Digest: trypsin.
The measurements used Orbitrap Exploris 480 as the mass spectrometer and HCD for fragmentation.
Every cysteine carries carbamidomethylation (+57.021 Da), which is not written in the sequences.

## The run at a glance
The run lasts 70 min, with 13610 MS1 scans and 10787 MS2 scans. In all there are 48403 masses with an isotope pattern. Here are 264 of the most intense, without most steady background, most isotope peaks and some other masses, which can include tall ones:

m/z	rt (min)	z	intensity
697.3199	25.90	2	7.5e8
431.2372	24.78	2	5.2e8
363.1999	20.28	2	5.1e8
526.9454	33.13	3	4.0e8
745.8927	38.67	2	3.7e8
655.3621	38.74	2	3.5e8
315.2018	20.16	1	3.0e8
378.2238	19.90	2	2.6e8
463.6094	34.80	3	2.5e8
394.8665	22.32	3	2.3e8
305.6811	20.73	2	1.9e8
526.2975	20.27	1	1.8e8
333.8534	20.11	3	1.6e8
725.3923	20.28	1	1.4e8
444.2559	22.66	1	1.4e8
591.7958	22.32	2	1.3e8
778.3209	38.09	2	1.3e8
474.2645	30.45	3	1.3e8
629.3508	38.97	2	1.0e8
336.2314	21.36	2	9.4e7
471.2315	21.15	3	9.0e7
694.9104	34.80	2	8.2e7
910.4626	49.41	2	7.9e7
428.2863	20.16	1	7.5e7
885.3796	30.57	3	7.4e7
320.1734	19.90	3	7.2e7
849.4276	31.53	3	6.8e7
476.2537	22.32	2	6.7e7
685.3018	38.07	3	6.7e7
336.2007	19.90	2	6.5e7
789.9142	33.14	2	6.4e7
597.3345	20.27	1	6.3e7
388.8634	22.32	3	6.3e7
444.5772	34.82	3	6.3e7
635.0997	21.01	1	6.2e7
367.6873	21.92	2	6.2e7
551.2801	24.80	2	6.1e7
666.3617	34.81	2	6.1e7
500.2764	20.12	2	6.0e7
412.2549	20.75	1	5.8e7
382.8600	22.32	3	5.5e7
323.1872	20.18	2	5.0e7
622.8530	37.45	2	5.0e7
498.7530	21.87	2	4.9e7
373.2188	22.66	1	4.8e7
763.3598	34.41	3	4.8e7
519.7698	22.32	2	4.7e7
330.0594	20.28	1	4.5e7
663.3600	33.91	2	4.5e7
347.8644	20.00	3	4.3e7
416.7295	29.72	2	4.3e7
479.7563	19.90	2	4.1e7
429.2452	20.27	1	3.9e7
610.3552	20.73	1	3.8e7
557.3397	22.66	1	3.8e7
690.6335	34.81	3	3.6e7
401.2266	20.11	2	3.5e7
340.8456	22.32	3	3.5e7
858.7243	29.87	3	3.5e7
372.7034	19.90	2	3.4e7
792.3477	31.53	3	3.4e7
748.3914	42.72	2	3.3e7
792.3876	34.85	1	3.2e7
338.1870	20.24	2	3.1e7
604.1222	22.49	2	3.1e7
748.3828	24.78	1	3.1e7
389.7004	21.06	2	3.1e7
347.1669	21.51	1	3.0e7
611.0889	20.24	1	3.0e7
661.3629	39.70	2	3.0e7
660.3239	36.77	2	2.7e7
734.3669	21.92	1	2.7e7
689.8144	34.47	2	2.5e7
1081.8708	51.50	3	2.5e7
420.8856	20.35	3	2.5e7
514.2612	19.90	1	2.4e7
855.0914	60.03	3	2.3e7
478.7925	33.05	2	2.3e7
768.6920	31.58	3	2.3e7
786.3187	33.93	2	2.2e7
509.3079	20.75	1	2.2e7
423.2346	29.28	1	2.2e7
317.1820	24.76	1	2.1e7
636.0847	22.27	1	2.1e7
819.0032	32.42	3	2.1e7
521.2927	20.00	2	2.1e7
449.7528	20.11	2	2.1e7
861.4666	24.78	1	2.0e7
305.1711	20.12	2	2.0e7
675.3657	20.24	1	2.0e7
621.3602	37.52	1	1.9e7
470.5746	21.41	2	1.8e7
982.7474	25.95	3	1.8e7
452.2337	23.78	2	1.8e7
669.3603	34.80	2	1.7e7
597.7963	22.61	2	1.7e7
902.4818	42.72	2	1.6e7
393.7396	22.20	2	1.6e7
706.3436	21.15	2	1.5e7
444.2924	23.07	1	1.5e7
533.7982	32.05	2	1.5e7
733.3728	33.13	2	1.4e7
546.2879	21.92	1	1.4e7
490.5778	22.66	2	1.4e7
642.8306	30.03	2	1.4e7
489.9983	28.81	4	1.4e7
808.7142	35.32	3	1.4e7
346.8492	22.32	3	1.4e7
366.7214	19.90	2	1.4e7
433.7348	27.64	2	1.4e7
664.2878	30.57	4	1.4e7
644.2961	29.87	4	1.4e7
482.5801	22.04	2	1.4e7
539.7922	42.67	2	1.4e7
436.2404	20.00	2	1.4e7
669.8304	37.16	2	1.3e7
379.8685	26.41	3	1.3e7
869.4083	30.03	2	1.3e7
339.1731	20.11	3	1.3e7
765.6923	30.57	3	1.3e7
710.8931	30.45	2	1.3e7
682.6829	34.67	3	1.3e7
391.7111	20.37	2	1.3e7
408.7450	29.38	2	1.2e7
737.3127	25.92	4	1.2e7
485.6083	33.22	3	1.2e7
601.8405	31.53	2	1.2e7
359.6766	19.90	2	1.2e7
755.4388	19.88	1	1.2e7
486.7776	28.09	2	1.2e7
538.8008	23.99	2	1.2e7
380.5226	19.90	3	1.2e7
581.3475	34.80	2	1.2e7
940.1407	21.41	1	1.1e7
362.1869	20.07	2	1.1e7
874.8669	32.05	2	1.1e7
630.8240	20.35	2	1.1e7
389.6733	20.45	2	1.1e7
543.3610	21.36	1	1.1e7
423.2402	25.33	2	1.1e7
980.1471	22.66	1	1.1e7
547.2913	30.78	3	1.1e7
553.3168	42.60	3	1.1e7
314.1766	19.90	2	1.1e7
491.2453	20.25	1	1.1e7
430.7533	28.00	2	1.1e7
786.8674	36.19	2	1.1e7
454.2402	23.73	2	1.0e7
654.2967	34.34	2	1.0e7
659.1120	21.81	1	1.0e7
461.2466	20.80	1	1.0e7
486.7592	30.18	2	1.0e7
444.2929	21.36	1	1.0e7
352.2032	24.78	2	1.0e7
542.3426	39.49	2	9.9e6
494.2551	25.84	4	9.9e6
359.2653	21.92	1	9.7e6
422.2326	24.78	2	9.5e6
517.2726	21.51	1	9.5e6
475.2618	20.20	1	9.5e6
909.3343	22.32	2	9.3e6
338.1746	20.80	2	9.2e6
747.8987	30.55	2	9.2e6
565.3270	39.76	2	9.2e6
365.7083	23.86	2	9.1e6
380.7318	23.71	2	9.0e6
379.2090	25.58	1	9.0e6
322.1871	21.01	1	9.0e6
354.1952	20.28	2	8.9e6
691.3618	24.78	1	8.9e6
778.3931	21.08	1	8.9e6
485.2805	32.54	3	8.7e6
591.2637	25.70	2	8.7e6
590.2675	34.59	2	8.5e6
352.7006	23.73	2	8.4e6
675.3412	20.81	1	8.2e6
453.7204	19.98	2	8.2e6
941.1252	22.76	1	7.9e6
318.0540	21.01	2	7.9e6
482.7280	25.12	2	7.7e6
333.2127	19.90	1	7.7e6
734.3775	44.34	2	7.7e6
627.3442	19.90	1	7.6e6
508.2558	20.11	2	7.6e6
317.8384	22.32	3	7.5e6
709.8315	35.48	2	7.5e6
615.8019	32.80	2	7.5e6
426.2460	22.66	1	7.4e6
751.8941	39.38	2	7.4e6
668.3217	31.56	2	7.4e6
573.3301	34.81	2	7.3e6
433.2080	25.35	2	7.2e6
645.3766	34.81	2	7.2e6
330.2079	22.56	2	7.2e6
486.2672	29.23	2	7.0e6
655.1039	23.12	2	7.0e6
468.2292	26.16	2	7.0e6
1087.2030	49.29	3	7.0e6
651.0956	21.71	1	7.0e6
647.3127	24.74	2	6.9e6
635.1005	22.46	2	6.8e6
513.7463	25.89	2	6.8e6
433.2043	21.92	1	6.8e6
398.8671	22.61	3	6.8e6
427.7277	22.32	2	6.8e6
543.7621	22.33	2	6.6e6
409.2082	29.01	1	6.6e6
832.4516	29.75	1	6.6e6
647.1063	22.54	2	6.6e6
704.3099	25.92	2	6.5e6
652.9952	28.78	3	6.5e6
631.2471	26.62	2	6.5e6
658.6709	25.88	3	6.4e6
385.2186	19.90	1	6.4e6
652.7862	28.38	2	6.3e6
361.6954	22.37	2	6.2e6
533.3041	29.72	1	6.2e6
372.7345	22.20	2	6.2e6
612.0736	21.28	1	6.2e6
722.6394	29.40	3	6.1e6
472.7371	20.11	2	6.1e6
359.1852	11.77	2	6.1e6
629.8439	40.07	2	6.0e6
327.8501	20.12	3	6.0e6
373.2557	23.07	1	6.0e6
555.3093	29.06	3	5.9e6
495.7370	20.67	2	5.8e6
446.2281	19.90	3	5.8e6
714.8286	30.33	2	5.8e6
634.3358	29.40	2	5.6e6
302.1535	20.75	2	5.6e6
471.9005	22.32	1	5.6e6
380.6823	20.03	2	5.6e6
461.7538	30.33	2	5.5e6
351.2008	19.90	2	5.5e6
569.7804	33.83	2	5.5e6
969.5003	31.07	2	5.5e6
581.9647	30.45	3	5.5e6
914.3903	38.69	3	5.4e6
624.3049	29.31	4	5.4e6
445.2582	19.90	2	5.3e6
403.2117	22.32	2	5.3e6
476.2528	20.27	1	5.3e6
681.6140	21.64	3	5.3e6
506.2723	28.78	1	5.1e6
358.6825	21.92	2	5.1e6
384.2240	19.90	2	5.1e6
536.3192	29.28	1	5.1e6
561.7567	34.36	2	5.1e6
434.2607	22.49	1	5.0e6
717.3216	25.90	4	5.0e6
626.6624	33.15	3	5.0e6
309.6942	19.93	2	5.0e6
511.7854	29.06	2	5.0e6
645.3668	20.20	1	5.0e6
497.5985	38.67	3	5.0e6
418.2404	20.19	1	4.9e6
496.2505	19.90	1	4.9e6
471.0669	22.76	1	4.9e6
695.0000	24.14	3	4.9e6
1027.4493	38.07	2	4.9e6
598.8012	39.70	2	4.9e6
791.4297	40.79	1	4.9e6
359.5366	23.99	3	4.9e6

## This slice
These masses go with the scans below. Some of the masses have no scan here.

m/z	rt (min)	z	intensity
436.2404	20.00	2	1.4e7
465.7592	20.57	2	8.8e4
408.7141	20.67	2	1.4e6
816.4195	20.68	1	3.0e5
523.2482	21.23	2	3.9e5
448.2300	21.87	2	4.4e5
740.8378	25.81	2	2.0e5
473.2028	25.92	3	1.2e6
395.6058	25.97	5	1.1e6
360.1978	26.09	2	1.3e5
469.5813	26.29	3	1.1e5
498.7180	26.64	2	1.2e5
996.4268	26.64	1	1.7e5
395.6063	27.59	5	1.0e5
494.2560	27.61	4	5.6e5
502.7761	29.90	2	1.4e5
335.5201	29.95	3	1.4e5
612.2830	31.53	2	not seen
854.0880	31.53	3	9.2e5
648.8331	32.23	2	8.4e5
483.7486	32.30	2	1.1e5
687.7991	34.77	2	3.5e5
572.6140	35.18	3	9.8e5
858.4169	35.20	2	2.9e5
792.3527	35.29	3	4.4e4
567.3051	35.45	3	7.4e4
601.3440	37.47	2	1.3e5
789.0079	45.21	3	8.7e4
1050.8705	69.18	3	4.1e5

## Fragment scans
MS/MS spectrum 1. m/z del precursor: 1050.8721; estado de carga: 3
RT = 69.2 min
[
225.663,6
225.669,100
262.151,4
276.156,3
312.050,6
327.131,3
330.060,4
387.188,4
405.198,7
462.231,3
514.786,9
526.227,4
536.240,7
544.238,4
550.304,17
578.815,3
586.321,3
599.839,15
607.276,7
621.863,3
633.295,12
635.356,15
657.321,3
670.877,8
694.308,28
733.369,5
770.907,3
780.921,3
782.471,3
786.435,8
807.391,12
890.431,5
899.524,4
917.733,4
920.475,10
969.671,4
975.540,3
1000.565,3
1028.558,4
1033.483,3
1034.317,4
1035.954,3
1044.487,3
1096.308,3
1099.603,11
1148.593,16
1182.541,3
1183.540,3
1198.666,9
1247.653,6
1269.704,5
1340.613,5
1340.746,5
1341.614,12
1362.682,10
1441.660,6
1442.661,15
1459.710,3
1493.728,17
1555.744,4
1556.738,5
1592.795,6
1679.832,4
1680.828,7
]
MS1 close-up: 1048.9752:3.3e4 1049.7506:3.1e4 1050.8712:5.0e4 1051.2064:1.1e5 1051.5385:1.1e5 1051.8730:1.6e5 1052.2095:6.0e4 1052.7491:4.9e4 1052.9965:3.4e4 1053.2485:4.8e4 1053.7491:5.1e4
Peptide call: SITKDQIIEAVAAMSVMDVVELISAMEEK
Probability correct: 0.99
Peak assignments: 694.308 -> y_6, 550.304 -> b_10 2+, 1493.728 -> y_13, 1148.593 -> y_10, 599.839 -> b_11 2+, 635.356 -> b_12 2+, 807.391 -> y_7, 1099.603 -> b_10, 1362.682 -> y_12, 920.475 -> y_8, 514.786 -> b_9 2+, 1198.666 -> b_11, 670.877 -> b_13 2+, 786.435 -> b_7, 607.276 -> y_5, 1680.828 -> y_15 iso1, 405.198 -> y_3, 536.240 -> y_4, 1247.653 -> y_11, 1592.795 -> y_14, 1269.704 -> b_12, 1340.746 -> b_13, 1028.558 -> b_9, 1679.832 -> y_15, 387.188 -> y_3-H2O, 899.524 -> b_8, 276.156 -> y_2, 770.907 -> b_15-H2O 2+, 1000.565 -> a_9

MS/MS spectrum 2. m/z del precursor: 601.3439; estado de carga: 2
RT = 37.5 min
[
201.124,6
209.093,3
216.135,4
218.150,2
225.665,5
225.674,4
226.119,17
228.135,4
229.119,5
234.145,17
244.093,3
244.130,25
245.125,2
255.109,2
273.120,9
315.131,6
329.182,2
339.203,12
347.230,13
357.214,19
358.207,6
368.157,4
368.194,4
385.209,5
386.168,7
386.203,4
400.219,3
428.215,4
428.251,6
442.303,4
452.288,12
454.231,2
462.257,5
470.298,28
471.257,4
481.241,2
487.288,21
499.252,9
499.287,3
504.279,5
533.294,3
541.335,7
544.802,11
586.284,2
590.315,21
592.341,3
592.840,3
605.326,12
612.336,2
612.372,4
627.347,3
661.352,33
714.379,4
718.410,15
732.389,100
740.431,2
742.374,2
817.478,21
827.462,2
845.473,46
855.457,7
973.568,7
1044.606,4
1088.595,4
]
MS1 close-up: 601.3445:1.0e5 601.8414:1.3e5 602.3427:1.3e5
Peptide call: IDKIAAGADISK
Probability correct: 0.99
Peak assignments: 732.389 -> y_8, 845.473 -> y_9, 661.352 -> y_7, 470.298 -> b_4, 244.130 -> int. DK, 487.288 -> y_10 2+, 590.315 -> y_6, 357.214 -> b_3, 234.145 -> y_2, 347.230 -> y_3, 452.288 -> b_4-H2O, 339.203 -> b_3-H2O, 544.802 -> y_11 2+, 855.457 -> b_9, 541.335 -> b_5, 973.568 -> y_10, 428.251 -> int. DKIA, 315.131 -> int. AGAD, 201.124 -> a_2, 462.257 -> y_4, 229.119 -> b_2, 1088.595 -> y_11, 442.303 -> a_4, 216.135 -> y_2-H2O, 714.379 -> y_8-H2O, 612.372 -> b_6, 592.840 -> precursor-H2O 2+ iso1, 533.294 -> y_5, 592.341 -> precursor-H2O 2+, 244.093 -> int. GAD, 827.462 -> y_9-H2O, 740.431 -> b_8

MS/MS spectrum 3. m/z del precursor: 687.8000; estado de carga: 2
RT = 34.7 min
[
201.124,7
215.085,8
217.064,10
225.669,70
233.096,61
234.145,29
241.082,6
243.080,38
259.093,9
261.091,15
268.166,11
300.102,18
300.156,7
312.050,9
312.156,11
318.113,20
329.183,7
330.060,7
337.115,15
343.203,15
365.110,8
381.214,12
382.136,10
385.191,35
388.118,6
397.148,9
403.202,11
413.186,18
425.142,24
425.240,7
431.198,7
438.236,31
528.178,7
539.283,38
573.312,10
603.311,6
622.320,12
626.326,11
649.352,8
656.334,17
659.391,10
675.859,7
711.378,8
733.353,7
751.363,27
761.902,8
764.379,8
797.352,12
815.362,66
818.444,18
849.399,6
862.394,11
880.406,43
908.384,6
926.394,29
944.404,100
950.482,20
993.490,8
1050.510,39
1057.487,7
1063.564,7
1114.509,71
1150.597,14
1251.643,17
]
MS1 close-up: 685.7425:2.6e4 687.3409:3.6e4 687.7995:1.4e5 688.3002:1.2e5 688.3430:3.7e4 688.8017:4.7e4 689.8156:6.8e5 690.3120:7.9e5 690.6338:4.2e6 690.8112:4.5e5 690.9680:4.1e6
Peptide call: EMGLQ[Deamidated]EM[Oxidation]TGFSK
Probability correct: 0.99
Peak assignments: 944.404 -> y_8, 1114.509 -> y_10, 815.362 -> y_7, 233.096 -> a_2, 880.406 -> y_8-CH4SO, 1050.510 -> y_10-CH4SO, 243.080 -> b_2-H2O, 539.283 -> y_5, 438.236 -> y_4, 234.145 -> y_2, 926.394 -> y_8-H2O, 751.363 -> y_7-CH4SO, 318.113 -> b_3, 413.186 -> b_4-H2O, 300.102 -> b_3-H2O, 261.091 -> b_2, 797.352 -> y_7-H2O, 381.214 -> y_3, 622.320 -> y_6-CH4SO, 403.202 -> a_4, 259.093 -> int. Q[Deamidated]E, 993.490 -> y_9-CH4SO, 431.198 -> b_4, 300.156 -> int. GLQ[Deamidated], 1057.487 -> y_9, 241.082 -> int. Q[Deamidated]E-H2O

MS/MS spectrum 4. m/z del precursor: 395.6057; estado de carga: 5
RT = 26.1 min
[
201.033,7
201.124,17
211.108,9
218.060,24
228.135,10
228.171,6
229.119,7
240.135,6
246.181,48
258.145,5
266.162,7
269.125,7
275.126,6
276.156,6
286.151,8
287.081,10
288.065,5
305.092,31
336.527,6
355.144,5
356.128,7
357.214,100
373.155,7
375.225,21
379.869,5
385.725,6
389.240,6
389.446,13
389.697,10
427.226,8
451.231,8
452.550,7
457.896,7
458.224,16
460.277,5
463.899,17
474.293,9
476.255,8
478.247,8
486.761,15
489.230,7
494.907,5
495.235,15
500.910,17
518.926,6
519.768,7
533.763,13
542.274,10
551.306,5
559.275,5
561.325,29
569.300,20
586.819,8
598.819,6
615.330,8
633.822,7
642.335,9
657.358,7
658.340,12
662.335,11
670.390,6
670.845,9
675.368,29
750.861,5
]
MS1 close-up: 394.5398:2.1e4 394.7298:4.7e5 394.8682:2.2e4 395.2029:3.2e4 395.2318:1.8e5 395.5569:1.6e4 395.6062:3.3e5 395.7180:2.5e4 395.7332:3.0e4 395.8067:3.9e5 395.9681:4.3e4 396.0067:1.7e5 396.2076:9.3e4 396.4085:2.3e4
Peptide call: CGSLGNIHHKPGGGQVEVK
Probability correct: 0.90
Peak assignments: 357.214 -> y_3-H2O, 246.181 -> y_2, 305.092 -> b_3, 218.060 -> b_2, 375.225 -> y_3, 500.910 -> b_15 3+, 458.224 -> b_14 3+, 287.081 -> b_3-H2O, 474.293 -> y_4, 427.226 -> y_9-NH3 2+, 269.125 -> int. PGGG, 228.171 -> y_2-H2O, 240.135 -> int. GSL-H2O, 750.861 -> b_15 2+, 258.145 -> int. GSL

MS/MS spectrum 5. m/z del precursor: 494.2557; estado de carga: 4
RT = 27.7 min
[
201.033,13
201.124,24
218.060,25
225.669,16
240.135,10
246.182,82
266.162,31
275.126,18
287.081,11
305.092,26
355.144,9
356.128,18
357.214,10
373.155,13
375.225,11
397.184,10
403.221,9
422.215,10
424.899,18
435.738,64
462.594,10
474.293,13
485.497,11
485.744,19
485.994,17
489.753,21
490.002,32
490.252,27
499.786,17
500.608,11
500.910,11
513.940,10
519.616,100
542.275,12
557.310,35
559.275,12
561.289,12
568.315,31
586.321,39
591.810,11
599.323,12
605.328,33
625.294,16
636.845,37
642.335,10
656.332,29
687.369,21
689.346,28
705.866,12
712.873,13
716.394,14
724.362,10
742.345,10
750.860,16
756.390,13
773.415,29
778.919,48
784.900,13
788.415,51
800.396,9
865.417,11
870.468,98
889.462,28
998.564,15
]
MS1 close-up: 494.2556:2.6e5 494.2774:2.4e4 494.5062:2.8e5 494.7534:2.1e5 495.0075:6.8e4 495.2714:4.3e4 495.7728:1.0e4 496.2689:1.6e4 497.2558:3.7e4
The same neutral mass as scan 4, at another charge, but 2 min later. Recurring here: that scan's b_2, b_3, b_15 2+, b_15 3+, y_2, y_3 and y_4.
Peptide call: CGSLGNIHHKPGGGQVEVK
Probability correct: 0.99
Peak assignments: 519.616 -> y_15 3+, 870.468 -> y_9, 246.182 -> y_2, 435.738 -> y_9 2+, 778.919 -> y_15 2+, 586.321 -> y_17 3+, 636.845 -> y_12 2+, 557.310 -> y_16 3+, 605.328 -> y_18 3+, 490.002 -> precursor-NH3 4+, 568.315 -> y_11 2+, 266.162 -> int. HK, 773.415 -> y_8, 490.252 -> precursor-NH3 4+ iso1, 305.092 -> b_3, 218.060 -> b_2, 201.124 -> int. SL, 489.753 -> precursor-H2O 4+, 275.126 -> int. HH, 424.899 -> y_12 3+, 499.786 -> y_10 2+, 750.860 -> b_15 2+, 998.564 -> y_10, 716.394 -> y_7, 756.390 -> y_8-NH3, 474.293 -> y_4, 500.910 -> b_15 3+, 287.081 -> b_3-H2O, 375.225 -> y_3, 500.608 -> y_14 3+, 462.594 -> y_13 3+, 357.214 -> y_3-H2O, 397.184 -> int. PGGGQ, 422.215 -> int. GNIH, 742.345 -> b_15-NH3 2+, 403.221 -> int. HHK, 800.396 -> b_16 2+

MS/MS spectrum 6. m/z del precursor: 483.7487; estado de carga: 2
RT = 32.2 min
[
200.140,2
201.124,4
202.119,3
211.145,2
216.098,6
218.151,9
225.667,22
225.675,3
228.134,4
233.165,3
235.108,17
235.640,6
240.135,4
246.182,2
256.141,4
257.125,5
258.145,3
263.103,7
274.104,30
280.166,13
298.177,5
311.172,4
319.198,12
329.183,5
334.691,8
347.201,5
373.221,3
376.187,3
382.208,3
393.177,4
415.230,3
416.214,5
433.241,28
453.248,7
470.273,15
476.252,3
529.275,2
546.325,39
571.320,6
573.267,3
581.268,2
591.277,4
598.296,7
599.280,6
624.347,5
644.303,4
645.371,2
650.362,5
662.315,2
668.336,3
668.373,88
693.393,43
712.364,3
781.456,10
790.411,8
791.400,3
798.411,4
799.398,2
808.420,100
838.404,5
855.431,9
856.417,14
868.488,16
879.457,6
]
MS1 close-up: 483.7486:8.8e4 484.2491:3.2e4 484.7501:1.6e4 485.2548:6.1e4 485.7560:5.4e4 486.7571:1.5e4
Peptide call: SADFLNTAK
Probability correct: 0.99
Peak assignments: 808.420 -> y_7, 693.393 -> y_6, 546.325 -> y_5, 274.104 -> b_3, 433.241 -> y_4, 235.108 -> int. DF-CO, 319.198 -> y_3, 218.151 -> y_2, 790.411 -> y_7-H2O, 263.103 -> int. DF, 216.098 -> int. NT, 879.457 -> y_8, 329.183 -> int. LNT, 416.214 -> y_4-NH3, 347.201 -> y_6 2+, 228.134 -> int. LN, 311.172 -> int. LNT-H2O, 201.124 -> y_2-NH3, 415.230 -> y_4-H2O, 791.400 -> y_7-NH3, 376.187 -> int. DFL, 476.252 -> int. FLNT, 200.140 -> y_2-H2O

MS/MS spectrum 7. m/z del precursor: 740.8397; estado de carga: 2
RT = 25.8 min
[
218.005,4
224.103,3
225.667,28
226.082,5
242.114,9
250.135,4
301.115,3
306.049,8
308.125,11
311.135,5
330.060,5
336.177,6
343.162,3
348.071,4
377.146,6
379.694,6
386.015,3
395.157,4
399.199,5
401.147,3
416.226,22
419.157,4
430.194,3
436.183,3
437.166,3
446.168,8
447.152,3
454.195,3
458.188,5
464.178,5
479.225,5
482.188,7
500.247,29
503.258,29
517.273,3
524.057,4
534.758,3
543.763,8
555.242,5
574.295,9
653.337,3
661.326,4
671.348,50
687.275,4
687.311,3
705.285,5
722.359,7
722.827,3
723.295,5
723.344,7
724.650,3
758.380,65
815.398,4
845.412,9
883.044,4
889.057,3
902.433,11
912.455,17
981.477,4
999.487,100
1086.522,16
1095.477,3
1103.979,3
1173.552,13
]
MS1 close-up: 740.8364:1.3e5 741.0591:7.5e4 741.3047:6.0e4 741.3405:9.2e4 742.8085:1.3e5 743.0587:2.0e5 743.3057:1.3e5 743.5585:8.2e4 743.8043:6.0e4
Peptide call: SGYSSPGSPGTPGSRS
Probability correct: 0.99
Peak assignments: 999.487 -> y_11, 758.380 -> y_8, 503.258 -> y_5, 500.247 -> y_11 2+, 1086.522 -> y_12, 1173.552 -> y_13, 902.433 -> y_10, 308.125 -> b_3, 242.114 -> int. SPG, 845.412 -> y_9, 543.763 -> y_12 2+, 482.188 -> b_5, 379.694 -> y_8 2+, 377.146 -> b_4-H2O, 464.178 -> b_5-H2O, 723.295 -> b_8, 705.285 -> b_8-H2O, 981.477 -> y_11-H2O, 661.326 -> y_7, 395.157 -> b_4, 454.195 -> a_5, 224.103 -> int. SPG-H2O, 534.758 -> y_12-H2O 2+, 343.162 -> int. SPGT

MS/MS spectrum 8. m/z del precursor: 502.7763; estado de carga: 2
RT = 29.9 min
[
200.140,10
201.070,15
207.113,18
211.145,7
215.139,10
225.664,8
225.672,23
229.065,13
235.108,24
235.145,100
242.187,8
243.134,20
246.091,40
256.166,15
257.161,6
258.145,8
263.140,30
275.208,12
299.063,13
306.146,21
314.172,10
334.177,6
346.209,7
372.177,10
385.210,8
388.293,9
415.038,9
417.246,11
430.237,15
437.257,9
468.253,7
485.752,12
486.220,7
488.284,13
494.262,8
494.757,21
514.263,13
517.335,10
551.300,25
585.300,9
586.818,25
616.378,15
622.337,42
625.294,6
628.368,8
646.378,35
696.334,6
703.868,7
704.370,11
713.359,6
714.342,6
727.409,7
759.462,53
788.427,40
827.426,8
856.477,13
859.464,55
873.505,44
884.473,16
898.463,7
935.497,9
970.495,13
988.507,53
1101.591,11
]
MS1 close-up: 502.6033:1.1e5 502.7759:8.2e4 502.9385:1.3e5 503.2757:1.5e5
Peptide call: MNIEELKK
Probability correct: 0.98
Peak assignments: 759.462 -> y_6, 873.505 -> y_7, 246.091 -> b_2, 646.378 -> y_5, 229.065 -> b_2-NH3, 856.477 -> y_7-NH3, 275.208 -> y_2, 372.177 -> int. IEE, 517.335 -> y_4, 437.257 -> y_7 2+, 388.293 -> y_3, 628.368 -> y_5-H2O, 494.262 -> precursor-NH3 2+, 486.220 -> int. NIEE
Likely co-fragmented peptide: VYAAIEAGDKAAAQK, 3+, precursor 502.60. Ions: 263.140 -> b_2, 334.177 -> b_3, 346.209 -> y_3, 417.246 -> y_4, 488.284 -> y_5, 616.378 -> y_6, 788.427 -> y_8, 859.464 -> y_9, 988.507 -> y_10, 1101.591 -> y_11

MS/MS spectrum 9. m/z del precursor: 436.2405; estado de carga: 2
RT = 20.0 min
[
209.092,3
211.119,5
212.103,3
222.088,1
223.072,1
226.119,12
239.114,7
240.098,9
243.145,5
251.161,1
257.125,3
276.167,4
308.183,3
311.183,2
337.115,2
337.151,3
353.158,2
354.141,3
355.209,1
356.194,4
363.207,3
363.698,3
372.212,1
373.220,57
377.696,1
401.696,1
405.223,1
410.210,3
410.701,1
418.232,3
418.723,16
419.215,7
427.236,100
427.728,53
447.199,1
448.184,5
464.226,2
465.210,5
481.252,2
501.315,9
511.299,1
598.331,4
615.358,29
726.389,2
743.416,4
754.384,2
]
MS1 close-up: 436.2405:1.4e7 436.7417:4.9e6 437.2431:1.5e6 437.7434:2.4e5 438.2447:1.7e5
Peptide call: QQNKPTR
Probability correct: 0.99
Peak assignments: 427.236 -> precursor-H2O 2+, 373.220 -> y_3, 427.728 -> precursor-NH3 2+, 615.358 -> y_5, 240.098 -> b_2-NH3, 501.315 -> y_4, 239.114 -> b_2-H2O, 243.145 -> int. NK, 598.331 -> y_5-NH3, 276.167 -> y_2, 356.194 -> y_3-NH3, 743.416 -> y_6, 363.207 -> y_6-H2O 2+, 308.183 -> y_5 2+, 363.698 -> y_6-NH3 2+, 354.141 -> b_3-NH3, 257.125 -> b_2, 481.252 -> b_4-H2O, 353.158 -> b_3-H2O, 726.389 -> y_6-NH3, 355.209 -> y_3-H2O, 372.212 -> y_6 2+, 251.161 -> y_4 2+

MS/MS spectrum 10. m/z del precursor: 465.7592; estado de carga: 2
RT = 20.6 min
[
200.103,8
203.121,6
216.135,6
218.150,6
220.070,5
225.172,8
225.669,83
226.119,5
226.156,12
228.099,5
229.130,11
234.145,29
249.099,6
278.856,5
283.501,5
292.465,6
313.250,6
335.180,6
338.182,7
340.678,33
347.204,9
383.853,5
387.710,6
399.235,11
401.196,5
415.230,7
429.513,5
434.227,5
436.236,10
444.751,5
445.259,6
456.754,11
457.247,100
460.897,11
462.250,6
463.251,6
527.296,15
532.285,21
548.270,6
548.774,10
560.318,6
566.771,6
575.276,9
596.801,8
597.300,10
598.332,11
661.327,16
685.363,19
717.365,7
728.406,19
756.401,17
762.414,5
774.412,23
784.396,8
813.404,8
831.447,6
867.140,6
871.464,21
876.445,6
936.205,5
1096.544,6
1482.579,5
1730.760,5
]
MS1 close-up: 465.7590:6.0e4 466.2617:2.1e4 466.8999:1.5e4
Peptide call: RIEQASAR
Probability correct: 0.98
Peak assignments: 457.247 -> precursor-NH3 2+, 774.412 -> y_7, 532.285 -> y_5, 728.406 -> a_7, 685.363 -> b_6, 756.401 -> b_7, 661.327 -> y_6, 527.296 -> b_4, 598.332 -> b_5, 456.754 -> precursor-H2O 2+, 229.130 -> y_2-NH3, 399.235 -> b_3, 387.710 -> y_7 2+

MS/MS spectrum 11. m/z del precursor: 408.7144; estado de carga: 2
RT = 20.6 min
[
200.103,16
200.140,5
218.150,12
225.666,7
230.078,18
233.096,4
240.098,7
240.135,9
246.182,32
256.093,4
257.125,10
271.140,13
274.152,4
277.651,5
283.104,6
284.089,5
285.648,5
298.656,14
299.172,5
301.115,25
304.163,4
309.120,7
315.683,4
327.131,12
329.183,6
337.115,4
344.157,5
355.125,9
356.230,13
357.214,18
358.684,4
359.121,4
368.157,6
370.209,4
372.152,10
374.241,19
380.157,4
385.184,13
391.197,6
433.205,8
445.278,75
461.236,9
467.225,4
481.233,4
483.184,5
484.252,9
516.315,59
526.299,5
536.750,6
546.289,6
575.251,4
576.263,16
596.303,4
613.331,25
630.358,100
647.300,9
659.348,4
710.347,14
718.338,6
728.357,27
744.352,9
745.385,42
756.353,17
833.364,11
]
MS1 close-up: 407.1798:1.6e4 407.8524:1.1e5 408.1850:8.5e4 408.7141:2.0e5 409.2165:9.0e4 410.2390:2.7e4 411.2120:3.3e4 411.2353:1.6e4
Peptide call: ADNAAQVK
Probability correct: 0.99
Peak assignments: 630.358 -> y_6, 445.278 -> y_4, 516.315 -> y_5, 745.385 -> y_7, 246.182 -> y_2, 728.357 -> y_7-NH3, 613.331 -> y_6-NH3, 301.115 -> b_3, 374.241 -> y_3, 230.078 -> int. DN, 357.214 -> y_3-NH3, 200.103 -> int. AQ, 385.184 -> int. NAAQ, 356.230 -> y_3-H2O, 271.140 -> int. AAQ, 372.152 -> b_4, 257.125 -> int. NAA, 355.125 -> b_4-NH3, 283.104 -> b_3-H2O, 284.089 -> b_3-NH3, 299.172 -> int. AQV, 344.157 -> a_4, 315.683 -> y_6 2+, 370.209 -> int. AAQV
Likely co-fragmented peptide: MEKDAADNEAK, 3+, precursor 407.85. Ions: 218.150 -> y_2, 461.236 -> y_4, 575.251 -> b_5, 576.263 -> y_5, 647.300 -> y_6, 718.338 -> y_7, 833.364 -> y_8

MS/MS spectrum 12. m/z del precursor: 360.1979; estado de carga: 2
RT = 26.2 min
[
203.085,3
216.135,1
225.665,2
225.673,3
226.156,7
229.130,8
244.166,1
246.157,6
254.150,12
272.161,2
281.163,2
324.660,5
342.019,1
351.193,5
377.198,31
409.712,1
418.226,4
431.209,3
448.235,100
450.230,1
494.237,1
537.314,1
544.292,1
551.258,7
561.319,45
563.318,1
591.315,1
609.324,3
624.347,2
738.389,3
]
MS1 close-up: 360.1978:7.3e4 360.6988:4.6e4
Peptide call: GTIAMAR
Probability correct: 0.50
Competing matches: GTLAMAR, probability 0.50
Peak assignments for the leading candidate: 448.235 -> y_4, 561.319 -> y_5, 377.198 -> y_3, 254.150 -> b_3-H2O, 229.130 -> y_2-NH3, 246.157 -> y_2, 351.193 -> precursor-H2O 2+, 203.085 -> int. AM, 431.209 -> y_4-NH3, 281.163 -> y_5 2+, 272.161 -> b_3, 544.292 -> y_5-NH3, 244.166 -> a_3

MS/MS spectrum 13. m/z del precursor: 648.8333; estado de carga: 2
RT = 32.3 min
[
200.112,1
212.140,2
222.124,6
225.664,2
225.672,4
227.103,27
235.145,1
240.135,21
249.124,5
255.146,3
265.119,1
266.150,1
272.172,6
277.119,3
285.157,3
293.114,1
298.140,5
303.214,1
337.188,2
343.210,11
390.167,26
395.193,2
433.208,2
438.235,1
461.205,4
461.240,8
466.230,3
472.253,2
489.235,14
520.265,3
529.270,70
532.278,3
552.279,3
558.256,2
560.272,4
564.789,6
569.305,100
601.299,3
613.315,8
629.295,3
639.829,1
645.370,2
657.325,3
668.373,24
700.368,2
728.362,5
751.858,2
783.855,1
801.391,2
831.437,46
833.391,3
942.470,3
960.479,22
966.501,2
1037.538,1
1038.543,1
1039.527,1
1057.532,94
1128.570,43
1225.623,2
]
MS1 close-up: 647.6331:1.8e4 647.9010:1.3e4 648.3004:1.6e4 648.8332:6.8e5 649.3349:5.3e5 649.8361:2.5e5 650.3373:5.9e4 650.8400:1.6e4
Peptide call: APAPEYVPEAPR
Probability correct: 0.99
Peak assignments: 569.305 -> y_5, 1057.532 -> y_9, 529.270 -> y_9 2+, 831.437 -> y_7, 1128.570 -> y_10, 227.103 -> int. PE, 390.167 -> int. PEY, 668.373 -> y_6, 960.479 -> y_8, 240.135 -> b_3, 489.235 -> int. PEYV, 343.210 -> y_3, 613.315 -> y_11 2+, 272.172 -> y_2, 564.789 -> y_10 2+, 222.124 -> b_3-H2O, 298.140 -> int. APE, 728.362 -> b_7, 461.205 -> int. APEY, 520.265 -> y_9-H2O 2+, 466.230 -> b_5, 255.146 -> y_2-NH3, 629.295 -> b_6, 552.279 -> y_5-NH3, 601.299 -> a_6, 657.325 -> int. PAPEYV, 942.470 -> y_8-H2O, 395.193 -> int. PAPE, 558.256 -> int. PAPEY, 700.368 -> a_7, 472.253 -> y_4, 1225.623 -> y_11, 337.188 -> b_4, 212.140 -> a_3, 293.114 -> int. EY, 639.829 -> precursor-H2O 2+, 266.150 -> int. PAP, 438.235 -> a_5, 265.119 -> int. EY-CO, 1039.527 -> y_9-H2O

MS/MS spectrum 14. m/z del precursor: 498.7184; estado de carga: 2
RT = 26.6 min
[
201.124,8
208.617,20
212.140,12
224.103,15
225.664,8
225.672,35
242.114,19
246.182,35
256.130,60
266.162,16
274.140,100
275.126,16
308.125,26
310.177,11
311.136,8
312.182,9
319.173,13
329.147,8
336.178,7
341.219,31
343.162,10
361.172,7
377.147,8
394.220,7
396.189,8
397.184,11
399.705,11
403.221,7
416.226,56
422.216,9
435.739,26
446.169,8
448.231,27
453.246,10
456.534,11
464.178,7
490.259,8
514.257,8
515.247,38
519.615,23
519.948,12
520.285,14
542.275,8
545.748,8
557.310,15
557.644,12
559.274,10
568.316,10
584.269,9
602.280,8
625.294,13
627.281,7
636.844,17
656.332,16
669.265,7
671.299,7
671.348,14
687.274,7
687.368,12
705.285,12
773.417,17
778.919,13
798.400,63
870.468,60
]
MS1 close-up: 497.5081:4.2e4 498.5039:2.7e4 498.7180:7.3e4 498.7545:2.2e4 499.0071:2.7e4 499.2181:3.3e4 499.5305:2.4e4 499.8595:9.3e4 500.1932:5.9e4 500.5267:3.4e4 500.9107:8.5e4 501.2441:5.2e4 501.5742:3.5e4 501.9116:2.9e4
Against scan 7, the neutral mass is about 484.24 Da lighter. The peaks in common include that scan's b_3. Moved by the same mass: that scan's y_8 to 274.140 (y_3 here), y_9 to 361.172 (y_4 here), y_11 to 515.247 (y_6 here), y_12 to 602.280 (y_7 here).
Peptide call: SGYSSPGSPGT
Probability correct: 0.99
Peak assignments: 274.140 -> y_3, 256.130 -> y_3-H2O, 515.247 -> y_6, 308.125 -> b_3, 242.114 -> int. SPG, 224.103 -> int. SPG-H2O, 705.285 -> b_8-H2O, 343.162 -> y_4-H2O, 584.269 -> y_7-H2O, 377.147 -> b_4-H2O, 329.147 -> int. SSPG, 602.280 -> y_7, 396.189 -> int. PGSPG, 464.178 -> b_5-H2O, 671.299 -> y_8-H2O, 361.172 -> y_4

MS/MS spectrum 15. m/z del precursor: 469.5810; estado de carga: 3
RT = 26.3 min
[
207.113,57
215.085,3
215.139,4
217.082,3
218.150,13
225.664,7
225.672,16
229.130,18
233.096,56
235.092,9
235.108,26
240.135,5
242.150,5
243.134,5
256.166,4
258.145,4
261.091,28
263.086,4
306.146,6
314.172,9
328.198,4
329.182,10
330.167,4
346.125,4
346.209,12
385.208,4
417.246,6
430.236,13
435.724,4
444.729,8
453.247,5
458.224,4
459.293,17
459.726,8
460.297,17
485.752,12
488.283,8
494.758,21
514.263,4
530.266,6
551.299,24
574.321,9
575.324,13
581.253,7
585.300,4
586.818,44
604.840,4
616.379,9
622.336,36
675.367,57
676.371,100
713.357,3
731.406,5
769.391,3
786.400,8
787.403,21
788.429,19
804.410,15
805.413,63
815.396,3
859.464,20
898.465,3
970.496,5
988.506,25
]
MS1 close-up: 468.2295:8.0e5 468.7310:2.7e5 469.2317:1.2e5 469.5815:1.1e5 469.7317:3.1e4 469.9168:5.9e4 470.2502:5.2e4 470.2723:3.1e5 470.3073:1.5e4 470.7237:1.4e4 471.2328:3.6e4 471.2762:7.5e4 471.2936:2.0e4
Peptide call: YAAIEAGDKAAAQK
Probability correct: 0.99
Peak assignments: 207.113 -> a_2, 586.818 -> y_12 2+, 622.336 -> y_13 2+, 235.108 -> b_2, 988.506 -> y_10, 551.299 -> y_11 2+, 494.758 -> y_10 2+, 859.464 -> y_9, 788.429 -> y_8, 430.236 -> y_9 2+, 346.209 -> y_3, 485.752 -> y_10-H2O 2+, 329.182 -> y_3-NH3, 616.379 -> y_6, 314.172 -> int. AIE, 488.283 -> y_5, 306.146 -> b_3, 417.246 -> y_4, 530.266 -> b_5-H2O, 970.496 -> y_10-H2O, 731.406 -> y_7, 385.208 -> int. AAIE, 258.145 -> y_2-NH3, 328.198 -> y_3-H2O, 256.166 -> int. AAI

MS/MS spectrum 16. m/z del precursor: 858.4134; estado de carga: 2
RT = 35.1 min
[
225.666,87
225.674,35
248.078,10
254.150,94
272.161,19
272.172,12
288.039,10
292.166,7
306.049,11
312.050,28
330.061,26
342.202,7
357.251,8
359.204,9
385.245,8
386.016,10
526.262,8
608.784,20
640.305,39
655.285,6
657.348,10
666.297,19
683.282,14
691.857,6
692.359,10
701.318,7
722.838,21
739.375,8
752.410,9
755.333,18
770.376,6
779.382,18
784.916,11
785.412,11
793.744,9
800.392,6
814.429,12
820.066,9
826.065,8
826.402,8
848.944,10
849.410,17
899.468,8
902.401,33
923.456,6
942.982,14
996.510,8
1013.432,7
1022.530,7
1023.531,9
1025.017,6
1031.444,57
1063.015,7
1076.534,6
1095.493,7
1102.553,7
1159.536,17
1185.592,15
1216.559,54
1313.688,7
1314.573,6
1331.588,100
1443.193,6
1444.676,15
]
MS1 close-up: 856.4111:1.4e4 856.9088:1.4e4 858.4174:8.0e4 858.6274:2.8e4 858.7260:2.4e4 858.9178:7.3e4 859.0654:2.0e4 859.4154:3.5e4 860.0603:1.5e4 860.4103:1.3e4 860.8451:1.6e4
Peptide call: GTLIDGKEFDNSYTR
Probability correct: 0.99
Peak assignments: 1331.588 -> y_11, 254.150 -> b_3-H2O, 1031.444 -> y_8, 1216.559 -> y_10, 640.305 -> y_5, 902.401 -> y_7, 722.838 -> y_12 2+, 608.784 -> y_10 2+, 272.161 -> b_3, 666.297 -> y_11 2+, 755.333 -> y_6, 779.382 -> y_13 2+, 849.410 -> precursor-H2O 2+, 1159.536 -> y_9, 1444.676 -> y_12, 814.429 -> b_8, 526.262 -> y_4, 385.245 -> b_4, 357.251 -> a_4, 342.202 -> int. LID, 1013.432 -> y_8-H2O, 770.376 -> y_13-H2O 2+, 1314.573 -> y_11-NH3, 1076.534 -> b_10

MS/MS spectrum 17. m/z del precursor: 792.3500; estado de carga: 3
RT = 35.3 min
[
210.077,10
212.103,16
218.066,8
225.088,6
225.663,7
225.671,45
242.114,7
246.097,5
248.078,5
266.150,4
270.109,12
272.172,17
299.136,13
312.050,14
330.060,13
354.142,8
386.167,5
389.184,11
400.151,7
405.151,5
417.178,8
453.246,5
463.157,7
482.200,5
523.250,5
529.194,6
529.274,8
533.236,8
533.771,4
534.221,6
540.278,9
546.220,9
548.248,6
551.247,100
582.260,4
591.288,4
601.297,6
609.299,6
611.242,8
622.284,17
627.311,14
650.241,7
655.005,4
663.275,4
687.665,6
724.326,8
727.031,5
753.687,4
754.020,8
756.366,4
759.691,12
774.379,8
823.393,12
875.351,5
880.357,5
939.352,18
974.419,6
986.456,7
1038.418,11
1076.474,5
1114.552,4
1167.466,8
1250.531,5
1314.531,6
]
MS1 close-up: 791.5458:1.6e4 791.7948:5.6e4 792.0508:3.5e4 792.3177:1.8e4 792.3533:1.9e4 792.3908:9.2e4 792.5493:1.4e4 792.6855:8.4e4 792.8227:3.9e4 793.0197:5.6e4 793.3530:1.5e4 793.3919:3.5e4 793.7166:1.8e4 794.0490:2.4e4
Peptide call: TDHGAEIVYKSPVVS[Phospho]GDTS[Phospho]PR
Probability correct: 0.50
Competing matches: TDHGAEIVYKSPVVSGDT[Phospho]S[Phospho]PR, probability 0.40; TDHGAEIVYKSPVVS[Phospho]GDT[Phospho]SPR, probability 0.10
Peak assignments for the leading candidate: 272.172 -> y_2, 759.691 -> precursor-H3PO4 3+, 823.393 -> b_8, 354.142 -> b_3, 611.242 -> b_6, 724.326 -> b_7, 986.456 -> b_9, 601.297 -> b_11 2+, 880.357 -> y_8-H3PO4, 482.200 -> b_5, 1076.474 -> y_10-H3PO4, 1114.552 -> b_10, 582.260 -> y_11-H3PO4 2+

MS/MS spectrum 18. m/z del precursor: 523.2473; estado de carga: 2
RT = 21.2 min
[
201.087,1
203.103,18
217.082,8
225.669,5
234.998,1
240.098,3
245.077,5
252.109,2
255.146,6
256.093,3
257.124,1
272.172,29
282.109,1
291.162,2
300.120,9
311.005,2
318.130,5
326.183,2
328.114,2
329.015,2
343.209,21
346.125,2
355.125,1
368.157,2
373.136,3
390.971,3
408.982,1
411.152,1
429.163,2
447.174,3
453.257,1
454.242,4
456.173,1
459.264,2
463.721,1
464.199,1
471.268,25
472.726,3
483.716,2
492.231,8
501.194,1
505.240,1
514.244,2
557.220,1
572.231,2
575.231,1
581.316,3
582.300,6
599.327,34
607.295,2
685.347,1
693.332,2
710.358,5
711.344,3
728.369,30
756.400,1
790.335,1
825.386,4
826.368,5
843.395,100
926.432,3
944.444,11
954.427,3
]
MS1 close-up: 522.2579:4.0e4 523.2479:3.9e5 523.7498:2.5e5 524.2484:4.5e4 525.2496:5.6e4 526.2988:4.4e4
Peptide call: TTDEQQAPR
Probability correct: 0.99
Peak assignments: 843.395 -> y_7, 599.327 -> y_5, 728.369 -> y_6, 272.172 -> y_2, 471.268 -> y_4, 343.209 -> y_3, 203.103 -> b_2, 944.444 -> y_8, 300.120 -> b_3-H2O, 217.082 -> int. TD, 255.146 -> y_2-NH3, 582.300 -> y_5-NH3, 826.368 -> y_7-NH3, 318.130 -> b_3, 710.358 -> y_6-H2O, 245.077 -> int. DE, 825.386 -> y_7-H2O, 454.242 -> y_4-NH3, 926.432 -> y_8-H2O, 472.726 -> y_8 2+, 711.344 -> y_6-NH3, 373.136 -> int. DEQ, 447.174 -> b_4, 514.244 -> precursor-H2O 2+, 346.125 -> int. TDE, 328.114 -> int. TDE-H2O, 429.163 -> b_4-H2O, 326.183 -> y_3-NH3, 501.194 -> int. DEQQ, 453.257 -> y_4-H2O, 575.231 -> b_5, 463.721 -> y_8-H2O 2+, 557.220 -> b_5-H2O, 355.125 -> int. DEQ-H2O, 257.124 -> int. QQ

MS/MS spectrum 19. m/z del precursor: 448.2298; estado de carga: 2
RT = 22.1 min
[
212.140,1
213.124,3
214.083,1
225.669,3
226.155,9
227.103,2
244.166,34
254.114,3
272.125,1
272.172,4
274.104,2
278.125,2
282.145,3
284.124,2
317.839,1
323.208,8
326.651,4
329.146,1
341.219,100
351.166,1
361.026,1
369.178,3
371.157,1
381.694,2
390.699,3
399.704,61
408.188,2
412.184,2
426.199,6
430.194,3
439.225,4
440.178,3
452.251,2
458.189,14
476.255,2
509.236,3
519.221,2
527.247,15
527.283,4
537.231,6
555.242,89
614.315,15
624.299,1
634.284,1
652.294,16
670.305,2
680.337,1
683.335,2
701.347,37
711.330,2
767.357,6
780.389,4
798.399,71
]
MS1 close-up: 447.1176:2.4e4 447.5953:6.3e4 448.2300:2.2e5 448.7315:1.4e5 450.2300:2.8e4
Peptide call: PPSSGEPPK
Probability correct: 0.99
Peak assignments: 341.219 -> y_3, 555.242 -> b_6, 798.399 -> y_8, 399.704 -> y_8 2+, 701.347 -> y_7, 244.166 -> y_2, 652.294 -> b_7, 527.247 -> a_6, 614.315 -> y_6, 458.189 -> int. PSSGE, 226.155 -> y_2-H2O, 323.208 -> y_3-H2O, 537.231 -> b_6-H2O, 426.199 -> b_5, 780.389 -> y_8-H2O, 439.225 -> precursor-H2O 2+, 527.283 -> y_5, 390.699 -> y_8-H2O 2+, 282.145 -> b_3, 369.178 -> b_4, 254.114 -> int. PSS-H2O, 284.124 -> int. GEP, 683.335 -> y_7-H2O, 227.103 -> int. EP, 274.104 -> int. SGE, 408.188 -> b_5-H2O, 452.251 -> y_4-H2O, 371.157 -> int. SGEP, 624.299 -> a_7, 634.284 -> b_7-H2O, 329.146 -> int. PSSG, 272.125 -> int. PSS, 351.166 -> b_4-H2O

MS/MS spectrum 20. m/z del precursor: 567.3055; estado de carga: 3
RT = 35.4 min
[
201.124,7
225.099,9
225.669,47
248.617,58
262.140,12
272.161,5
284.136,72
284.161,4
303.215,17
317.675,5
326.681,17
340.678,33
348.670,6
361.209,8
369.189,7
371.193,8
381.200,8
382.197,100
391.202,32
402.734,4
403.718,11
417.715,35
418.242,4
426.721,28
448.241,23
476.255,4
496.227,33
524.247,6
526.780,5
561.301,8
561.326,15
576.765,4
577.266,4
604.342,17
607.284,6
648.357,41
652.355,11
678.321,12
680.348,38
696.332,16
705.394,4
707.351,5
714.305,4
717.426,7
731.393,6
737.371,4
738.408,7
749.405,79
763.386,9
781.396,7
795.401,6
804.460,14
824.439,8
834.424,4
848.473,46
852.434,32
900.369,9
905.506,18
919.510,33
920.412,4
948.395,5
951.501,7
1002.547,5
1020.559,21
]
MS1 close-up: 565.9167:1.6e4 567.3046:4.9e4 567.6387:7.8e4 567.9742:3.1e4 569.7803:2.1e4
Peptide call: RSHDALTAVTSLSVDK
Probability correct: 0.99
Peak assignments: 382.197 -> b_7-H2O 2+, 749.405 -> y_7, 284.136 -> b_5 2+, 248.617 -> b_4 2+, 848.473 -> y_8, 648.357 -> y_6, 680.348 -> b_6, 417.715 -> b_8-H2O 2+, 919.510 -> y_9, 496.227 -> b_4, 340.678 -> b_6 2+, 852.434 -> b_8, 391.202 -> b_7 2+, 426.721 -> b_8 2+, 448.241 -> y_4, 1020.559 -> y_10, 561.326 -> y_5, 262.140 -> y_2, 652.355 -> a_6, 763.386 -> b_7-H2O, 225.099 -> int. SH, 824.439 -> a_8, 381.200 -> b_3, 561.301 -> precursor-H2O 3+, 361.209 -> y_3, 781.396 -> b_7, 951.501 -> b_9, 201.124 -> int. VT, 731.393 -> y_7-H2O, 526.780 -> b_10 2+, 1002.547 -> y_10-H2O, 272.161 -> y_5-H2O 2+, 834.424 -> b_8-H2O, 476.255 -> b_9 2+

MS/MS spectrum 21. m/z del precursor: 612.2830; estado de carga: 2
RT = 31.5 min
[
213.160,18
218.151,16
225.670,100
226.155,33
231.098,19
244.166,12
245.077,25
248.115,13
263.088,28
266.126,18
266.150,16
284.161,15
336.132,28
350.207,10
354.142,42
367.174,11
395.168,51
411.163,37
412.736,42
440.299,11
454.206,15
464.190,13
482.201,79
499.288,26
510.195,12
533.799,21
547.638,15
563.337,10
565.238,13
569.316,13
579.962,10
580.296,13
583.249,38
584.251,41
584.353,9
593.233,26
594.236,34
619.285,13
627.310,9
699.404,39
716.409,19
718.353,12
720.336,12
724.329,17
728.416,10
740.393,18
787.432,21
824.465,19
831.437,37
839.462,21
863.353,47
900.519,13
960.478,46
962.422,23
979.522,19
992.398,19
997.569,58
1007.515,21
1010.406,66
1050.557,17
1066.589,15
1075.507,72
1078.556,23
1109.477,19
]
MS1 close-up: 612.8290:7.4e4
Peptide call: IVARFEDEDE as its M+1 isotope
Probability correct: 0.99
Peak assignments: 1075.507 -> b_9, 1010.406 -> y_8, 960.478 -> b_8, 831.437 -> b_7, 263.088 -> y_2, 245.077 -> y_2-H2O, 716.409 -> b_6, 1109.477 -> y_9, 992.398 -> y_8-H2O, 213.160 -> b_2, 440.299 -> b_4

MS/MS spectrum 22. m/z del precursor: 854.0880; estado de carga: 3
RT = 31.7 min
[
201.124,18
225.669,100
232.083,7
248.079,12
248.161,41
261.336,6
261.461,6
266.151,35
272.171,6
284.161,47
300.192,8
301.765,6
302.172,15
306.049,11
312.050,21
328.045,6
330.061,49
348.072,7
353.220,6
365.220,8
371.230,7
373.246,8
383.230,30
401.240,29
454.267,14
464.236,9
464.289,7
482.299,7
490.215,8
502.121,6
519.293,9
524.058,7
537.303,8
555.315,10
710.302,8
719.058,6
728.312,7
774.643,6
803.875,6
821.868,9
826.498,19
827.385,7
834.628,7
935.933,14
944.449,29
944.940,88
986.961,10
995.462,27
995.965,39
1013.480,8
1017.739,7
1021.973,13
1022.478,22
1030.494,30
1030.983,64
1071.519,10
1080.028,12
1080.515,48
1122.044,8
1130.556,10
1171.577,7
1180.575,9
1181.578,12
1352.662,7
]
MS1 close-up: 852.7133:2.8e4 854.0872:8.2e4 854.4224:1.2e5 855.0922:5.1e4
Peptide call: TPEQLTPEQRQLLEQM[Oxidation]QADMR as its M+2 isotope
Probability correct: 0.20
Competing matches: TPEQLTPEQRQLLEQMQADM[Oxidation]R as its M+2 isotope, probability 0.05; something else, probability 0.75
Peak assignments for the leading candidate: 944.940 -> y_15 2+, 995.965 -> y_16 2+ iso1, 995.462 -> y_16 2+, 935.933 -> y_15-H2O 2+, 1181.578 -> b_10 iso1, 986.961 -> y_16-NH3 2+, 1180.575 -> b_10, 1171.577 -> y_19-H2O 2+

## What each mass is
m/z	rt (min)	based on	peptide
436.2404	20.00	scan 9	QQNKPTR
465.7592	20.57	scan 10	RIEQASAR
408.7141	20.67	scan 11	ADNAAQVK
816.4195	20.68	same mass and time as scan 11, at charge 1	ADNAAQVK
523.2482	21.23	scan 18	TTDEQQAPR
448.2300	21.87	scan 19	PPSSGEPPK
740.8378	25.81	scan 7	SGYSSPGSPGTPGSRS
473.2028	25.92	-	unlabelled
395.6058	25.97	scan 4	CGSLGNIHHKPGGGQVEVK
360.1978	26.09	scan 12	GTIAMAR (I or L uncertain)
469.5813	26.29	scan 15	YAAIEAGDKAAAQK
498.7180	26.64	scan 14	SGYSSPGSPGT
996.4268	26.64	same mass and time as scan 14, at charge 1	SGYSSPGSPGT
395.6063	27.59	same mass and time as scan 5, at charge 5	CGSLGNIHHKPGGGQVEVK
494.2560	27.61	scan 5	CGSLGNIHHKPGGGQVEVK
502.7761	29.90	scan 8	MNIEELKK
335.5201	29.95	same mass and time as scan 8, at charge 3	MNIEELKK
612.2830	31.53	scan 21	IVARFEDEDE as its M+1 isotope
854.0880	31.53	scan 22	TPEQLTPEQRQLLEQM[Oxidation]QADMR as its M+2 isotope (only a guess)
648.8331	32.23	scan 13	APAPEYVPEAPR
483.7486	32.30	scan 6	SADFLNTAK
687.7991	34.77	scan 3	EMGLQ[Deamidated]EM[Oxidation]TGFSK
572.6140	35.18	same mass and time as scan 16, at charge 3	GTLIDGKEFDNSYTR
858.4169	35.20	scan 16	GTLIDGKEFDNSYTR
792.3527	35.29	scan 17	TDHGAEIVYKSPVVS[Phospho]GDTS[Phospho]PR (site uncertain)
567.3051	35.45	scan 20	RSHDALTAVTSLSVDK
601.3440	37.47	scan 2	IDKIAAGADISK
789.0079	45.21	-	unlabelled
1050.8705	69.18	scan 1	SITKDQIIEAVAAMSVMDVVELISAMEEK